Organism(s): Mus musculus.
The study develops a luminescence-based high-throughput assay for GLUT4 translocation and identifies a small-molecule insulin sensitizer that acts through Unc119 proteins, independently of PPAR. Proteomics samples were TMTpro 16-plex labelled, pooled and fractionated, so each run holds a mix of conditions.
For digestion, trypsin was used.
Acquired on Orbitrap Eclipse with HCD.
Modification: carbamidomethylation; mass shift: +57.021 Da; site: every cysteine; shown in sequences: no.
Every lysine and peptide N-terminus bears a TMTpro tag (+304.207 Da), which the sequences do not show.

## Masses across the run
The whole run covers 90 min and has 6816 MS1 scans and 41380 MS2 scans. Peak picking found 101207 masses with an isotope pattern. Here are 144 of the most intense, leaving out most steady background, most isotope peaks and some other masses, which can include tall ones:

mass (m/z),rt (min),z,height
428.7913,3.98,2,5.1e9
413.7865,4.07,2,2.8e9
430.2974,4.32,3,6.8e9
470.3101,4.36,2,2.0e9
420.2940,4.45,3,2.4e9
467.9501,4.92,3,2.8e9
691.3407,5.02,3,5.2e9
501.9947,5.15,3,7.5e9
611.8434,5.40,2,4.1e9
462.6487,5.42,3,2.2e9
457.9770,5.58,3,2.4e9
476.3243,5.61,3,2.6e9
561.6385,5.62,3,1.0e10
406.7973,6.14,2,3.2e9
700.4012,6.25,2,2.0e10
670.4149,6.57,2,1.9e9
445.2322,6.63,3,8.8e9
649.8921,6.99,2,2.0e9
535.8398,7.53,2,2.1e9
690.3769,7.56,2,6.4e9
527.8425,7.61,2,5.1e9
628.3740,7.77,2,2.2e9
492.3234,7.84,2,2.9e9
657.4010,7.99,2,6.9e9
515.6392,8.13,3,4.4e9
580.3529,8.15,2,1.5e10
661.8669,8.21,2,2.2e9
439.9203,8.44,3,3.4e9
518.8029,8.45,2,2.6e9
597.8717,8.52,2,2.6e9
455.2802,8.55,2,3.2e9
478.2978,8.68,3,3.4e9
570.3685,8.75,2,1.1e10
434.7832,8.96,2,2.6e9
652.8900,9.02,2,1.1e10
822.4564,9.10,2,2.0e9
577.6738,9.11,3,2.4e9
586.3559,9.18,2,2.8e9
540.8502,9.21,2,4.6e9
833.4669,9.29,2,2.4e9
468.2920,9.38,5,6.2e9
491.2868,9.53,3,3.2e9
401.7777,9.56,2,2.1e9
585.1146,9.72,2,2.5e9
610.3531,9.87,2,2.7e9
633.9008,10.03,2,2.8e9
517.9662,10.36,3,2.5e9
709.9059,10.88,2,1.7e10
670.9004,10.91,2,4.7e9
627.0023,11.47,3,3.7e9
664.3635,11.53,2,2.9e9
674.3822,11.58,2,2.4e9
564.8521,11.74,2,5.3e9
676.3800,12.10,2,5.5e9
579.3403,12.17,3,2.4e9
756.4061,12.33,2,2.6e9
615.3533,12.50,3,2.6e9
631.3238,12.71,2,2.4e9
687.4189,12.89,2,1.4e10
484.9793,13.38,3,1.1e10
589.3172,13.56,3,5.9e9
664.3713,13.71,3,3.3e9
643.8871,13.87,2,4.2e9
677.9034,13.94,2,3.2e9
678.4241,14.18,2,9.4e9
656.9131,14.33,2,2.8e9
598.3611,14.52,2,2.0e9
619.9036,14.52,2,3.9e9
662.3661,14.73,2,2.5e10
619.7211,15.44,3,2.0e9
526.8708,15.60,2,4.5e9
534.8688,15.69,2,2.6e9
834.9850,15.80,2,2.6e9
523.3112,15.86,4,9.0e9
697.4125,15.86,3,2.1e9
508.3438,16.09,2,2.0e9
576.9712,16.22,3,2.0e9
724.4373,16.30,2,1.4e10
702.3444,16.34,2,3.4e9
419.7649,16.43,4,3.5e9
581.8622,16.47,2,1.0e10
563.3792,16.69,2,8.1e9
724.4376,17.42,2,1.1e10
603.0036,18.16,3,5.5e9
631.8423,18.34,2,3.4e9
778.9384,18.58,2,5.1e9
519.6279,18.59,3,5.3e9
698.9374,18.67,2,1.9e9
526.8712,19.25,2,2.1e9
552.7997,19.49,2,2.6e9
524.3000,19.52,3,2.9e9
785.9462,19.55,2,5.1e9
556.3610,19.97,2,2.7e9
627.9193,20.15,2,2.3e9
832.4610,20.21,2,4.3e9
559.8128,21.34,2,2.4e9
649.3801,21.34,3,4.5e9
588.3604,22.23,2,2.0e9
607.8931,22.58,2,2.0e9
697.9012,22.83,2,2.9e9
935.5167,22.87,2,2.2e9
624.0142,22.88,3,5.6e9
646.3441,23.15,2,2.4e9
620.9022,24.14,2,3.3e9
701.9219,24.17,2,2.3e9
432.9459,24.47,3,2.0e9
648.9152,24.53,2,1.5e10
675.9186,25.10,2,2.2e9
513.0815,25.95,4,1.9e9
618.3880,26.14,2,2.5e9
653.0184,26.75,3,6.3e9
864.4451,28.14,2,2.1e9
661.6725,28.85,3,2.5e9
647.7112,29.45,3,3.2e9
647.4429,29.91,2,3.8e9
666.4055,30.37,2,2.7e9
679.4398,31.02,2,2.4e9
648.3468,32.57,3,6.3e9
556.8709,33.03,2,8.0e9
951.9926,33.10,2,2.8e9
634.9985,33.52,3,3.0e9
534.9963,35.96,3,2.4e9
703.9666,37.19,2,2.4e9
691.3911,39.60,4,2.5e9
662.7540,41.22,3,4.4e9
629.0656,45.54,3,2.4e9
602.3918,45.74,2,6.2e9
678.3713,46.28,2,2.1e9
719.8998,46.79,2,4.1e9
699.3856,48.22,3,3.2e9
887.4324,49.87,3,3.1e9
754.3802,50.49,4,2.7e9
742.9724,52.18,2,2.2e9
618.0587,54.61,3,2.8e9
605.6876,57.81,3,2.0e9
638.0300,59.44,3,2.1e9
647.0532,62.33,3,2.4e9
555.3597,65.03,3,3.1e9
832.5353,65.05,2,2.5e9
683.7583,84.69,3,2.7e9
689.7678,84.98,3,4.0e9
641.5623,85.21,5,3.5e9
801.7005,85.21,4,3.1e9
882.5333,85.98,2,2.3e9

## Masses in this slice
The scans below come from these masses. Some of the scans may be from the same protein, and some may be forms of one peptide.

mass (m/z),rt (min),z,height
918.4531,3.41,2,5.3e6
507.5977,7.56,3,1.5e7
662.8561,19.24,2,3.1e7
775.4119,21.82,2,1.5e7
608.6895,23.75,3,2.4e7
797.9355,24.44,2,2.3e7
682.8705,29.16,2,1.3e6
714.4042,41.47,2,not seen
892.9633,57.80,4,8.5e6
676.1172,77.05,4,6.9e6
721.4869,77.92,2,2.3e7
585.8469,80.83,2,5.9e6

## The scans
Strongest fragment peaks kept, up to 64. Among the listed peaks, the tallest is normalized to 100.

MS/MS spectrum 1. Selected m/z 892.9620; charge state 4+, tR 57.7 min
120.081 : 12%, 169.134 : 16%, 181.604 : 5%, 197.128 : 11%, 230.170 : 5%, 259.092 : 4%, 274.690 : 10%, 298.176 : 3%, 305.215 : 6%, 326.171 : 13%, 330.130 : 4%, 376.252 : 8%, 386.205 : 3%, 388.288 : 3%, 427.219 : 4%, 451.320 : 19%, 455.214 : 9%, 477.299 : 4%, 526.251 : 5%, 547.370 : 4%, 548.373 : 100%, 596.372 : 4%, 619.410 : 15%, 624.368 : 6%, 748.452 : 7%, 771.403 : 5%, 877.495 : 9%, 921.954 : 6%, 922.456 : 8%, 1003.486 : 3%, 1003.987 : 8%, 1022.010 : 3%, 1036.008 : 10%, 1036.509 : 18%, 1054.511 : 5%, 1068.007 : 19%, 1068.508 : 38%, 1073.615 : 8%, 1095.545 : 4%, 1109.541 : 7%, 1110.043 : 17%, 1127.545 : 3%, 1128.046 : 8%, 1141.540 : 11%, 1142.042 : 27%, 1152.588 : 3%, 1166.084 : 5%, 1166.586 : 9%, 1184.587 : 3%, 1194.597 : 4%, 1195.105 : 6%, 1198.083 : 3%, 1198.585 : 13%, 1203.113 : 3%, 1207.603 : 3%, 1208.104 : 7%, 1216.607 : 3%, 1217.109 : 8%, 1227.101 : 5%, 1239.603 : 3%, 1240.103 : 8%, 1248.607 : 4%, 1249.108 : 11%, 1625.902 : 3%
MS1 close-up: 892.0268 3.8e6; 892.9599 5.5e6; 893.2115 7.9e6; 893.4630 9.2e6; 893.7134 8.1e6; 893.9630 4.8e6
Assignment: ATFM[Oxidation]VGSYGPRPEEYEFLTPVEEAPK, very strong
From: Rho GDP-dissociation inhibitor 2 (Arhgdib, Q61599)
Identified fragments: immonium F at 120.081, int PV-CO at 169.134, int PV at 197.128, int EE at 259.092, y2(2+) at 274.690, int TPV at 298.176, tag ion at 305.215, int PVE at 326.171, int EEA at 330.130, b1 at 376.252, int TPVE at 427.219, y1 at 451.320, int PVEE at 455.214, b2 at 477.299, int PVEEA at 526.251, y2 at 548.373, a3 at 596.372, y3 at 619.410, b3 at 624.368, y4 at 748.452, b4 at 771.403, y5 at 877.495, b14(2+) at 921.954, b14(2+) isotope at 922.456, b15(2+) at 1003.486, b16(2+) at 1068.007, b16(2+) isotope at 1068.508, y7 at 1073.615, b17(2+) at 1141.540, b17(2+) isotope at 1142.042, b18(2+) at 1198.083, b9-H2O at 1216.607, b19-H2O(2+) at 1239.603, b19-NH3(2+) at 1240.103, b19(2+) at 1248.607

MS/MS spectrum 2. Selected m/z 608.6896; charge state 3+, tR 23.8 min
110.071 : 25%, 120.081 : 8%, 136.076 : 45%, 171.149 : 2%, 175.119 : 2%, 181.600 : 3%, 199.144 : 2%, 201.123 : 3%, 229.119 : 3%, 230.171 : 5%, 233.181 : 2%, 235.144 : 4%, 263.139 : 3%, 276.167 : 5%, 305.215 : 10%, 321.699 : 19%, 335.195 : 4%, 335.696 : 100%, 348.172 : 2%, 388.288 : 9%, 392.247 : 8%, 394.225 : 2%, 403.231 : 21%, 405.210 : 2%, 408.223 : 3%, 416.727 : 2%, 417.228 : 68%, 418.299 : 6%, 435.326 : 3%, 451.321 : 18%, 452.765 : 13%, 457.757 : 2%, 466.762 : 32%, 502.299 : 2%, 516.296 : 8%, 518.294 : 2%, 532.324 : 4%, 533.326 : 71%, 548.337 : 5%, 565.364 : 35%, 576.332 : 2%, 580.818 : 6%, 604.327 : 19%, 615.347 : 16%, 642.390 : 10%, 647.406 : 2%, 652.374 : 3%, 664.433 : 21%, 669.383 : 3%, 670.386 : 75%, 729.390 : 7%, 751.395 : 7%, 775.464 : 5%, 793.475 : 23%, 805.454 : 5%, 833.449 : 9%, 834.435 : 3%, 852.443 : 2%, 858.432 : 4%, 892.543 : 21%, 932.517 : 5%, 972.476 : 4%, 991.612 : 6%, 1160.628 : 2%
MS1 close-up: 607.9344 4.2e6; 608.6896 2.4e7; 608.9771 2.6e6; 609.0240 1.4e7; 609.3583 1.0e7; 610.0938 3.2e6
Assignment: IDHYVVEVNK, very strong
From: Rabenosyn-5 (Rbsn, Q80Y56)
Identified fragments: immonium H at 110.071, immonium Y at 136.076, int VV-CO at 171.149, int VV at 199.144, int VE-CO at 201.123, int VE at 229.119, int YV-CO at 235.144, int YV at 263.139, tag ion at 305.215, b3(2+) at 335.696, b4-H2O(2+) at 408.223, b4(2+) at 417.228, b1 at 418.299, y1 at 451.321, b5-H2O(2+) at 457.757, b5(2+) at 466.762, b6(2+) at 516.296, b2 at 533.326, y2-NH3 at 548.337, y2 at 565.364, b7(2+) at 580.818, a3 at 642.390, y3-NH3 at 647.406, b3-H2O at 652.374, y3 at 664.433, b3 at 670.386, y4-H2O at 775.464, y4 at 793.475, a4 at 805.454, b4 at 833.449, y5 at 892.543, b5 at 932.517, y6 at 991.612, b7 at 1160.628
Likely interfering peptide: SPDFTNENPLETR, charge 3, m/z 608.64; its peaks: y1 at 175.119, y2 at 276.167, y3 at 405.210, y4 at 518.294, b3 at 604.327, y5 at 615.347, y6 at 729.390, b4 at 751.395, b5 at 852.443, y7 at 858.432, y8 at 972.476

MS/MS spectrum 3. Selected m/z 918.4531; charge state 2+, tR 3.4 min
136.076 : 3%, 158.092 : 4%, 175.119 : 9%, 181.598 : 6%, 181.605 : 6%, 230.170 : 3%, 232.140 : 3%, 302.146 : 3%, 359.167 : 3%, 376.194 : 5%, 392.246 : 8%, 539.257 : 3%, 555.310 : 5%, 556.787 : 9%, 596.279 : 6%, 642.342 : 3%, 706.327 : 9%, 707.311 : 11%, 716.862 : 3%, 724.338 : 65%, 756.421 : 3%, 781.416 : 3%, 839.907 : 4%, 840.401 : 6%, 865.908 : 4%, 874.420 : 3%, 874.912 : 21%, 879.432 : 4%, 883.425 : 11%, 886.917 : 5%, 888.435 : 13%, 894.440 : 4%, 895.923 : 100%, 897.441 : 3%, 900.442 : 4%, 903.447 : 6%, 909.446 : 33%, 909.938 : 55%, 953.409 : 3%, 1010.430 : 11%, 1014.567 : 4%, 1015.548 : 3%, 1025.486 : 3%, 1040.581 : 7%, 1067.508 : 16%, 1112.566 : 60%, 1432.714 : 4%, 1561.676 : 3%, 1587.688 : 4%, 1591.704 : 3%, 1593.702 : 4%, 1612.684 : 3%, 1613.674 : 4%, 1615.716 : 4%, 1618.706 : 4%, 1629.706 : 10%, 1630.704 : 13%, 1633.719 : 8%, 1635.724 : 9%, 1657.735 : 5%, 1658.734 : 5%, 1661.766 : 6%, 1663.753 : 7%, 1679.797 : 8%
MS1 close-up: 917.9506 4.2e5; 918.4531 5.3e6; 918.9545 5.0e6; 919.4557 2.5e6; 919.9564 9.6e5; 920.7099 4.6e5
Assignment: SYSR[Dimethyl]GGGDQGYGSGR, strong
From: RNA-binding protein 3 (Rbm3, O89086)
Identified fragments: immonium Y at 136.076, y1-NH3 at 158.092, y1 at 175.119, y2 at 232.140, y3-NH3 at 302.146, y4-NH3 at 359.167, y4 at 376.194, b1 at 392.246, y5 at 539.257, b2 at 555.310, b8(2+) at 556.787, y6 at 596.279, b3 at 642.342, y7-H2O at 706.327, y7-NH3 at 707.311, y7 at 724.338, prec-H2O(2+) at 909.446, prec-NH3(2+) at 909.938, y10 at 953.409, y11 at 1010.430, b8 at 1112.566

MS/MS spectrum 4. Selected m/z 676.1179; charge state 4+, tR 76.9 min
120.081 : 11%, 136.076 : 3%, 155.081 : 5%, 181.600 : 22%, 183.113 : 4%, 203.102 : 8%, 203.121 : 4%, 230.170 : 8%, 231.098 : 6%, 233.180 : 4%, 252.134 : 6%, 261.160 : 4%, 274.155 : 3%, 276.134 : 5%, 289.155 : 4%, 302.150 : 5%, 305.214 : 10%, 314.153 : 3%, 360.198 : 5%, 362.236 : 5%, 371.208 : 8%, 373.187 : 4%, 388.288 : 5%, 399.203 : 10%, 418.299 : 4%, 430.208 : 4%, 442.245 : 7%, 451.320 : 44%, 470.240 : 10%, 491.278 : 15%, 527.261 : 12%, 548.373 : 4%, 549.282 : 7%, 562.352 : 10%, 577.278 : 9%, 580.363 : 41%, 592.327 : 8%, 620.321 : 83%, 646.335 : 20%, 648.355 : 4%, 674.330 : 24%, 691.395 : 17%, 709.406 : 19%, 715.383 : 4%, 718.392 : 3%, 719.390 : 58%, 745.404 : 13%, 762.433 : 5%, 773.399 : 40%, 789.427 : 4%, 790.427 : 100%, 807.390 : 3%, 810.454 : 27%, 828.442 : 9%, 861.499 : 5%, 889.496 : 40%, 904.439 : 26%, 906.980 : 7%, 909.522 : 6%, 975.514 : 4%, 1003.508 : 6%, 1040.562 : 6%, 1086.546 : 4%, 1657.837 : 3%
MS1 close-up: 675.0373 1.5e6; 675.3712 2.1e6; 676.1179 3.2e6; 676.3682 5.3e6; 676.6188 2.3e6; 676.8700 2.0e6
Assignment: GEEVAVPPGFAGFVMVTEEK, very strong
From: Ribonuclease H2 subunit C (Rnaseh2c, Q9CQ18)
Identified fragments: immonium F at 120.081, int PG at 155.081, int TE-CO at 203.102, int TE at 231.098, int PPG at 252.134, int GFA at 276.134, int PGF at 302.150, tag ion at 305.214, b1 at 362.236, int PGFA at 373.187, int PPGF at 399.203, int PGFAG at 430.208, y1 at 451.320, int PPGFA at 470.240, b2 at 491.278, int PPGFAG at 527.261, y2-H2O at 562.352, int PGFAGF at 577.278, y2 at 580.363, a3 at 592.327, b3 at 620.321, y3-H2O at 691.395, y3 at 709.406, b4 at 719.390, a5 at 762.433, b5 at 790.427, y4 at 810.454, a6 at 861.499, b6 at 889.496, y14(2+) at 906.980, y5 at 909.522, y6 at 1040.562

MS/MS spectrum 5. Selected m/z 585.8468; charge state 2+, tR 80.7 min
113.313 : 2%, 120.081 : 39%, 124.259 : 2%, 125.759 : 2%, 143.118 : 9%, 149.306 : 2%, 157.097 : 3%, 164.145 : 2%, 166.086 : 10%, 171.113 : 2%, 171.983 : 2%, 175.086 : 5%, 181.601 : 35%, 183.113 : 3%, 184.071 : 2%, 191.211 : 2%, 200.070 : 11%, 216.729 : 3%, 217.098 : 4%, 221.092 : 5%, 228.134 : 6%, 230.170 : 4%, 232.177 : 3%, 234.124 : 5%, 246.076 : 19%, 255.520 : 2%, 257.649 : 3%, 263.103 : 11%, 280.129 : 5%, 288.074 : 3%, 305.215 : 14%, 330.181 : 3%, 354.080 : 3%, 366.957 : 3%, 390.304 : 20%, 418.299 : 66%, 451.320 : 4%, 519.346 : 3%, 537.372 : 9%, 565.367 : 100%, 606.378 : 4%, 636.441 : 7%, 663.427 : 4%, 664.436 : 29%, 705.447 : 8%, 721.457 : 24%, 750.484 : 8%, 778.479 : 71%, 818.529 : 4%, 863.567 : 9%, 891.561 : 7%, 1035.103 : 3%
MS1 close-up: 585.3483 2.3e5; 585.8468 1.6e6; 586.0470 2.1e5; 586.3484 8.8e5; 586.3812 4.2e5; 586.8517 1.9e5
Assignment: LFVGGLNF, very strong
From: RNA-binding protein 3 (Rbm3, O89086)
Identified fragments: immonium F at 120.081, int GL-CO at 143.118, int VG at 157.097, y1 at 166.086, int GL at 171.113, int LN at 228.134, y2-NH3 at 263.103, y2 at 280.129, tag ion at 305.215, a1 at 390.304, b1 at 418.299, a2 at 537.372, b2 at 565.367, a3 at 636.441, b3 at 664.436, b4 at 721.457, a5 at 750.484, b5 at 778.479, a6 at 863.567, b6 at 891.561

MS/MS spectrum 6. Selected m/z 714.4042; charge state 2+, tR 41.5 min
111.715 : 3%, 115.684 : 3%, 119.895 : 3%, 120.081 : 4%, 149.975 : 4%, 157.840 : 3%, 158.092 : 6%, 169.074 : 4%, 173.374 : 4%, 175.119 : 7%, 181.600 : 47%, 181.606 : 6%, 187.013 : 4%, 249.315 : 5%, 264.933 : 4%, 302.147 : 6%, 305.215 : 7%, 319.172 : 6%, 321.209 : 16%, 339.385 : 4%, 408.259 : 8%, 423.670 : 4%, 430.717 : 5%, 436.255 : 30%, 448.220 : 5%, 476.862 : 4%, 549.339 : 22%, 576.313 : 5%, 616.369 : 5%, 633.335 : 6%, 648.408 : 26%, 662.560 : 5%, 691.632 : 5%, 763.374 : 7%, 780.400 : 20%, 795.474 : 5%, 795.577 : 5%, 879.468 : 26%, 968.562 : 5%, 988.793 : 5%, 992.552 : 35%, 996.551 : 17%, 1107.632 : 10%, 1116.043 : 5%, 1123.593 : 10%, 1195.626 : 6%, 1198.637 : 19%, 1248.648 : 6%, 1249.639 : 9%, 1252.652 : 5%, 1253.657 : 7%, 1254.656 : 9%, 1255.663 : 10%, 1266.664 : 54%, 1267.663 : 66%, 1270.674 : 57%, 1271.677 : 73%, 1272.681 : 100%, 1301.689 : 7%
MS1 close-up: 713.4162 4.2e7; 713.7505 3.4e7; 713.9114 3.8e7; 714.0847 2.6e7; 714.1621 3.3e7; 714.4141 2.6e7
Assignment: MIVFGGSLGSR, very strong
From: F-box only protein 42 (Fbxo42, Q6PDJ6)
Identified fragments: immonium F at 120.081, y1-NH3 at 158.092, y1 at 175.119, y3-NH3 at 302.147, tag ion at 305.215, y3 at 319.172, a1 at 408.259, b1 at 436.255, b2 at 549.339, y6 at 576.313, y7 at 633.335, b3 at 648.408, y8-NH3 at 763.374, y8 at 780.400, b4 at 795.474, y9 at 879.468, a7 at 968.562, y10 at 992.552, b7 at 996.551

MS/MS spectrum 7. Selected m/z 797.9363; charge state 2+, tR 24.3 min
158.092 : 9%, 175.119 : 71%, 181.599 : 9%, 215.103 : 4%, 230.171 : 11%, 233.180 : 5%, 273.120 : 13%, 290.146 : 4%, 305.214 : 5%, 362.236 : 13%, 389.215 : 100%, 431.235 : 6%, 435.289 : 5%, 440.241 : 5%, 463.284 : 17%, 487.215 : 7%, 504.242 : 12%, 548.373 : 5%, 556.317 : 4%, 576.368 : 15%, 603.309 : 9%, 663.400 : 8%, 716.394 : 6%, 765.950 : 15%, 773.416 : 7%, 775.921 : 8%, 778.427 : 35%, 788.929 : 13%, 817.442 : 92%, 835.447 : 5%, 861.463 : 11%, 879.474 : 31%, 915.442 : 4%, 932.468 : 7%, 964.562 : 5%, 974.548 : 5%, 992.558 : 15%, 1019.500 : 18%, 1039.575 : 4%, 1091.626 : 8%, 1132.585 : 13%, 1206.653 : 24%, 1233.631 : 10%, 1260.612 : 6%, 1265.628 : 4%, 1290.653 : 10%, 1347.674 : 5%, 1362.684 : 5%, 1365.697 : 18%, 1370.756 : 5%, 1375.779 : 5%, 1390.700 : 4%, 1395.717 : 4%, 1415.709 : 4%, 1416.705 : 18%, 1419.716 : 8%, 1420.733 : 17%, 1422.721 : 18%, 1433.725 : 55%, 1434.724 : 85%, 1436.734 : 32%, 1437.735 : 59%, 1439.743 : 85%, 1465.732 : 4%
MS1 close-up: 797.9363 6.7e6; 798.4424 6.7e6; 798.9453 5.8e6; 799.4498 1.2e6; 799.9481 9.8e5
Assignment: GTISDTIVDVDR, very strong
From: Dehydrogenase/reductase SDR family member 7B (Dhrs7b, Q99J47)
Identified fragments: y1-NH3 at 158.092, y1 at 175.119, int VD at 215.103, y2-NH3 at 273.120, y2 at 290.146, tag ion at 305.214, b1 at 362.236, y3 at 389.215, a2 at 435.289, b2 at 463.284, y4-NH3 at 487.215, y4 at 504.242, a3 at 548.373, b3 at 576.368, y5 at 603.309, b4 at 663.400, y6 at 716.394, b5 at 778.427, prec-H2O(2+) at 788.929, y7 at 817.442, b6-H2O at 861.463, b6 at 879.474, y8-NH3 at 915.442, y8 at 932.468, a7 at 964.562, b7-H2O at 974.548, b7 at 992.558, y9 at 1019.500, b8 at 1091.626, y10 at 1132.585, b9 at 1206.653, y11 at 1233.631

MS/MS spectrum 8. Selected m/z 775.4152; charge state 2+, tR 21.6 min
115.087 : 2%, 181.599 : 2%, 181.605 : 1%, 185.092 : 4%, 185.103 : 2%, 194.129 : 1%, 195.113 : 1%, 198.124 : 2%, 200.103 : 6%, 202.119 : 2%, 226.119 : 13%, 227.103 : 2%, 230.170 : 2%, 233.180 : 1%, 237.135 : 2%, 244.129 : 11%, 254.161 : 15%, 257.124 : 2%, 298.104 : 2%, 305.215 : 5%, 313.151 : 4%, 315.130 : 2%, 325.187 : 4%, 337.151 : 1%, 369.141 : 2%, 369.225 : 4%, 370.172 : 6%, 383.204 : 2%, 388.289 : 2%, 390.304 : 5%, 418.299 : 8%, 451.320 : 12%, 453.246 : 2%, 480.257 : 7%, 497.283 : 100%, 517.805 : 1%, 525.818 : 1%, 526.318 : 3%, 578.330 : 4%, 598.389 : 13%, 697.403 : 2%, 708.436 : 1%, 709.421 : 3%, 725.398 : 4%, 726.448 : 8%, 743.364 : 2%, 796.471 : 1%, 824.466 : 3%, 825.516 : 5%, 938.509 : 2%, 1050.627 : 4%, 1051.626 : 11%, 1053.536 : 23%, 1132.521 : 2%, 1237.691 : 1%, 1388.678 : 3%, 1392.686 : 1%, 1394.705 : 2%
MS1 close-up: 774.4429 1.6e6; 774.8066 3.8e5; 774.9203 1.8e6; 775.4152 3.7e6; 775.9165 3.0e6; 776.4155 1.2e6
Assignment: ICFVNDPRPQ, strong
From: Bleomycin hydrolase (Blmh, Q8R016)
Identified fragments: y2-H2O at 226.119, y2-NH3 at 227.103, y2 at 244.129, int PR at 254.161, tag ion at 305.215, y3-NH3 at 383.204, a1 at 390.304, b1 at 418.299, y4-NH3 at 480.257, y4 at 497.283, b2 at 578.330, a3 at 697.403, b3 at 725.398, a4 at 796.471, b4 at 824.466, b5 at 938.509, b6 at 1053.536, y9 at 1132.521

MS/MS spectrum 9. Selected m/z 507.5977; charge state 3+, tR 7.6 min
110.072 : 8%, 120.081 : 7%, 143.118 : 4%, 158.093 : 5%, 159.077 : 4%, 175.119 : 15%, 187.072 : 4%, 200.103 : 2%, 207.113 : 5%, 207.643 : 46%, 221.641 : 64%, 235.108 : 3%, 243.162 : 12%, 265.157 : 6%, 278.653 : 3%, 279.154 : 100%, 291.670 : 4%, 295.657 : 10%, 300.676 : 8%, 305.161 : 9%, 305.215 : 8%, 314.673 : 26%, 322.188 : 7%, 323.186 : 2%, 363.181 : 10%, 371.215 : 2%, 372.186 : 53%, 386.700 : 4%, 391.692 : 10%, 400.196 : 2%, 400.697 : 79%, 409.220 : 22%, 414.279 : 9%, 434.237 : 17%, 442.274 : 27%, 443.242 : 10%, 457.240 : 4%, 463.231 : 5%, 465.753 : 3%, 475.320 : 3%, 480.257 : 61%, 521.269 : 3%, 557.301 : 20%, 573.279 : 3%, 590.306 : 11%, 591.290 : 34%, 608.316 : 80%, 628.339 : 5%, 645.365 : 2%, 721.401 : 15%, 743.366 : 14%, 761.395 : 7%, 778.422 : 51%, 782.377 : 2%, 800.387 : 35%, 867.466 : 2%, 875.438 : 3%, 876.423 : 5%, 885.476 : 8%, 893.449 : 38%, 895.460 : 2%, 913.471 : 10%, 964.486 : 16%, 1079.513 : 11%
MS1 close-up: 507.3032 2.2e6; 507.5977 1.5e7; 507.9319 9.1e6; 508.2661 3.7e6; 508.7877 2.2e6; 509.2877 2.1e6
Assignment: HDADGLQASFR, very strong
From: Ribonuclease H2 subunit C (Rnaseh2c, Q9CQ18)
Identified fragments: immonium H at 110.072, immonium F at 120.081, y1-NH3 at 158.093, int AS at 159.077, y1 at 175.119, int DA at 187.072, int QA at 200.103, int SF-CO at 207.113, b1(2+) at 221.641, int SF at 235.108, b2(2+) at 279.154, y5-H2O(2+) at 295.657, y2-NH3 at 305.161, tag ion at 305.215, b3(2+) at 314.673, y2 at 322.188, b4-H2O(2+) at 363.181, b4(2+) at 372.186, b5-H2O(2+) at 391.692, b5(2+) at 400.697, y3 at 409.220, a1 at 414.279, b1 at 442.274, b6(2+) at 457.240, y4-NH3 at 463.231, y4 at 480.257, b7(2+) at 521.269, b2 at 557.301, y5-H2O at 590.306, y5-NH3 at 591.290, y5 at 608.316, b3 at 628.339, y6 at 721.401, b4 at 743.366, y7-NH3 at 761.395, y7 at 778.422, b5-H2O at 782.377, b5 at 800.387, y8-H2O at 875.438, y8-NH3 at 876.423, a6 at 885.476, y8 at 893.449, b6-H2O at 895.460, b6 at 913.471, y9 at 964.486, y10 at 1079.513

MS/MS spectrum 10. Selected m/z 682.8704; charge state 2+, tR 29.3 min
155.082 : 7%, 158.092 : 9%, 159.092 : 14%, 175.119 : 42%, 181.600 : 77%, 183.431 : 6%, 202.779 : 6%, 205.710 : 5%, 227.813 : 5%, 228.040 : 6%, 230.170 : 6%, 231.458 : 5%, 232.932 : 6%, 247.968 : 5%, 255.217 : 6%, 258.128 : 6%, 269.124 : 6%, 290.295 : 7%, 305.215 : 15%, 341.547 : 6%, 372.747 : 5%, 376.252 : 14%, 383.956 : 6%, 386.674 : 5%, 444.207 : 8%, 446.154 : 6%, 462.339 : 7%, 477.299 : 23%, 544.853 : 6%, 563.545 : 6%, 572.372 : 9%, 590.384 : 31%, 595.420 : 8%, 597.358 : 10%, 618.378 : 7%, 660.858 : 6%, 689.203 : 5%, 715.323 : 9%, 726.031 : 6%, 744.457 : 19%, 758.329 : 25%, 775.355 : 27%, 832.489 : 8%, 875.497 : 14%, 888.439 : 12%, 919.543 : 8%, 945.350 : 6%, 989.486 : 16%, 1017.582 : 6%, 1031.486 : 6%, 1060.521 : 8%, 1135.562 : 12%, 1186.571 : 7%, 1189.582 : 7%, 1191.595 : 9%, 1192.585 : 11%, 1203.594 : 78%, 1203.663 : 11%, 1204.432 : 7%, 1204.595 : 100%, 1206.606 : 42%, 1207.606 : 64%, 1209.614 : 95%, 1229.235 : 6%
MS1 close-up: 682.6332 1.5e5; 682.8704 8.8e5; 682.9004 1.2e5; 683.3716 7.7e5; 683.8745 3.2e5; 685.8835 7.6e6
Assignment: ATLPGMWER, very strong
From: Kynurenine--oxoglutarate transaminase 3 (Kyat3, Q71RI9)
Identified fragments: y1-NH3 at 158.092, immonium W at 159.092, y1 at 175.119, tag ion at 305.215, b1 at 376.252, b2 at 477.299, b3-H2O at 572.372, b3 at 590.384, b5 at 744.457, y6-NH3 at 758.329, y6 at 775.355, b6 at 875.497, y7 at 888.439, y8 at 989.486

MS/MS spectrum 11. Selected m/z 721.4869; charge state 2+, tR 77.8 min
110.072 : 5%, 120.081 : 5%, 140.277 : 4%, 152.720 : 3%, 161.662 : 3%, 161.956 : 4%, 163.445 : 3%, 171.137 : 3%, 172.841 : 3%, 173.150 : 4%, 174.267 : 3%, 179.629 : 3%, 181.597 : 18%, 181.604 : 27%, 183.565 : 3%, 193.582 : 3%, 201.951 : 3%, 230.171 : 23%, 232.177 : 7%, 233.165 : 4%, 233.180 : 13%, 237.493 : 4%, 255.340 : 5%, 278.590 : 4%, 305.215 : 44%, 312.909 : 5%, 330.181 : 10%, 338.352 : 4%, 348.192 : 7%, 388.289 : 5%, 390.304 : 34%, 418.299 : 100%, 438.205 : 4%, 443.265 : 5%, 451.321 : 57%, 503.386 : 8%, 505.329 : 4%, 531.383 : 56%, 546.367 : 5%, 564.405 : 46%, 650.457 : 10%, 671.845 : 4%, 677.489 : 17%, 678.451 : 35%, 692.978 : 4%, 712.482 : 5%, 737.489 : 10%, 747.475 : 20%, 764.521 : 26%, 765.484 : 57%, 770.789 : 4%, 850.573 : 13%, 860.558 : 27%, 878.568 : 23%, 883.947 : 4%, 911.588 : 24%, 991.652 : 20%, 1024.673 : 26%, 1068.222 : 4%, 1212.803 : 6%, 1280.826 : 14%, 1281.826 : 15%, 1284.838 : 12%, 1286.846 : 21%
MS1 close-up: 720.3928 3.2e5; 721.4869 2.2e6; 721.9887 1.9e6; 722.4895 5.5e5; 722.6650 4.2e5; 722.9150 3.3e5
Assignment: LLFSIIK, very weak; or ILFSILK, very weak; or IIFSILK, very weak
These differ only by I and L, which have the same mass.
From: Acetyl-coenzyme A transporter 1 (Slc33a1, Q99J27)
Identified fragments (first sequence): immonium F at 120.081, tag ion at 305.215, int LFS-H2O at 330.181, int LFS at 348.192, a1 at 390.304, b1 at 418.299, y1 at 451.321, a2 at 503.386, b2 at 531.383, y2 at 564.405, a3 at 650.457, y3 at 677.489, b3 at 678.451, prec-H2O(2+) at 712.482, a4 at 737.489, b4-H2O at 747.475, y4 at 764.521, b4 at 765.484, a5 at 850.573, b5-H2O at 860.558, b5 at 878.568, y5 at 911.588, b6 at 991.652, y6 at 1024.673

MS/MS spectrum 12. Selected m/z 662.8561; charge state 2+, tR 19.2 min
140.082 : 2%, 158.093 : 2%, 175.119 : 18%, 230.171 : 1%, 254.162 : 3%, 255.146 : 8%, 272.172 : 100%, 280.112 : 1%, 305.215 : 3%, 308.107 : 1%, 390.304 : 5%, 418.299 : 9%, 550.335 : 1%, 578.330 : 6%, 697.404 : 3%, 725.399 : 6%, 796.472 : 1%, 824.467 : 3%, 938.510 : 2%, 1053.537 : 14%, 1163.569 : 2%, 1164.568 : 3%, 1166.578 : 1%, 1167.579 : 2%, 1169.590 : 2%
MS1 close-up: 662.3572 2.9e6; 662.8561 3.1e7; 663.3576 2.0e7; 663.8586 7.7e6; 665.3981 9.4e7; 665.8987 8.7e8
Compared with scan 8, this peptide measures about 225.12 Da lighter. Shared peaks include that scan's b1, b2, b3, b4, b5 and b6. Shifted by that mass: that scan's y4 to 272.172 (y2 here).
Assignment: ICFVNDPR, very strong
From: Bleomycin hydrolase (Blmh, Q8R016)
Identified fragments: y1-NH3 at 158.093, y1 at 175.119, y2-H2O at 254.162, y2-NH3 at 255.146, y2 at 272.172, int CF-CO at 280.112, tag ion at 305.215, int CF at 308.107, a1 at 390.304, b1 at 418.299, a2 at 550.335, b2 at 578.330, a3 at 697.404, b3 at 725.399, a4 at 796.472, b4 at 824.467, b5 at 938.510, b6 at 1053.537

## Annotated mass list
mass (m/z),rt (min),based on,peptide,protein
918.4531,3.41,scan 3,SYSR[Dimethyl]GGGDQGYGSGR,Rbm3
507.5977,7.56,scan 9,HDADGLQASFR,Rnaseh2c
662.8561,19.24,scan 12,ICFVNDPR,Blmh
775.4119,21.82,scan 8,ICFVNDPRPQ,Blmh
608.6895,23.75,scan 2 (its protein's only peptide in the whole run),IDHYVVEVNK,Rbsn (rests on one peptide)
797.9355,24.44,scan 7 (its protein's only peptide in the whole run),GTISDTIVDVDR,Dhrs7b (rests on one peptide)
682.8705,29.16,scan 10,ATLPGMWER,Kyat3
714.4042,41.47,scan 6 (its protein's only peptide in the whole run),MIVFGGSLGSR,Fbxo42 (rests on one peptide)
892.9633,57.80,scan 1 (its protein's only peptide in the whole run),ATFM[Oxidation]VGSYGPRPEEYEFLTPVEEAPK,Arhgdib (rests on one peptide)
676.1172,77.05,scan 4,GEEVAVPPGFAGFVMVTEEK,Rnaseh2c
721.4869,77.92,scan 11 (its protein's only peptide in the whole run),LLFSIIK (I or L uncertain),Slc33a1 (rests on one peptide)
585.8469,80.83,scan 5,LFVGGLNF,Rbm3

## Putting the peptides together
- Scans 3 and 5: 2 peptides of RNA-binding protein 3 (Rbm3, O89086). These scans cover residues 8-15 and 100-114 of its 153 residues.
- Scans 4 and 9: 2 peptides of Ribonuclease H2 subunit C (Rnaseh2c, Q9CQ18). These scans cover residues 54-64 and 70-89 of its 166 residues.
- Scans 8 and 12: 2 peptides of Bleomycin hydrolase (Blmh, Q8R016). These scans cover residues 268-277 of its 455 residues.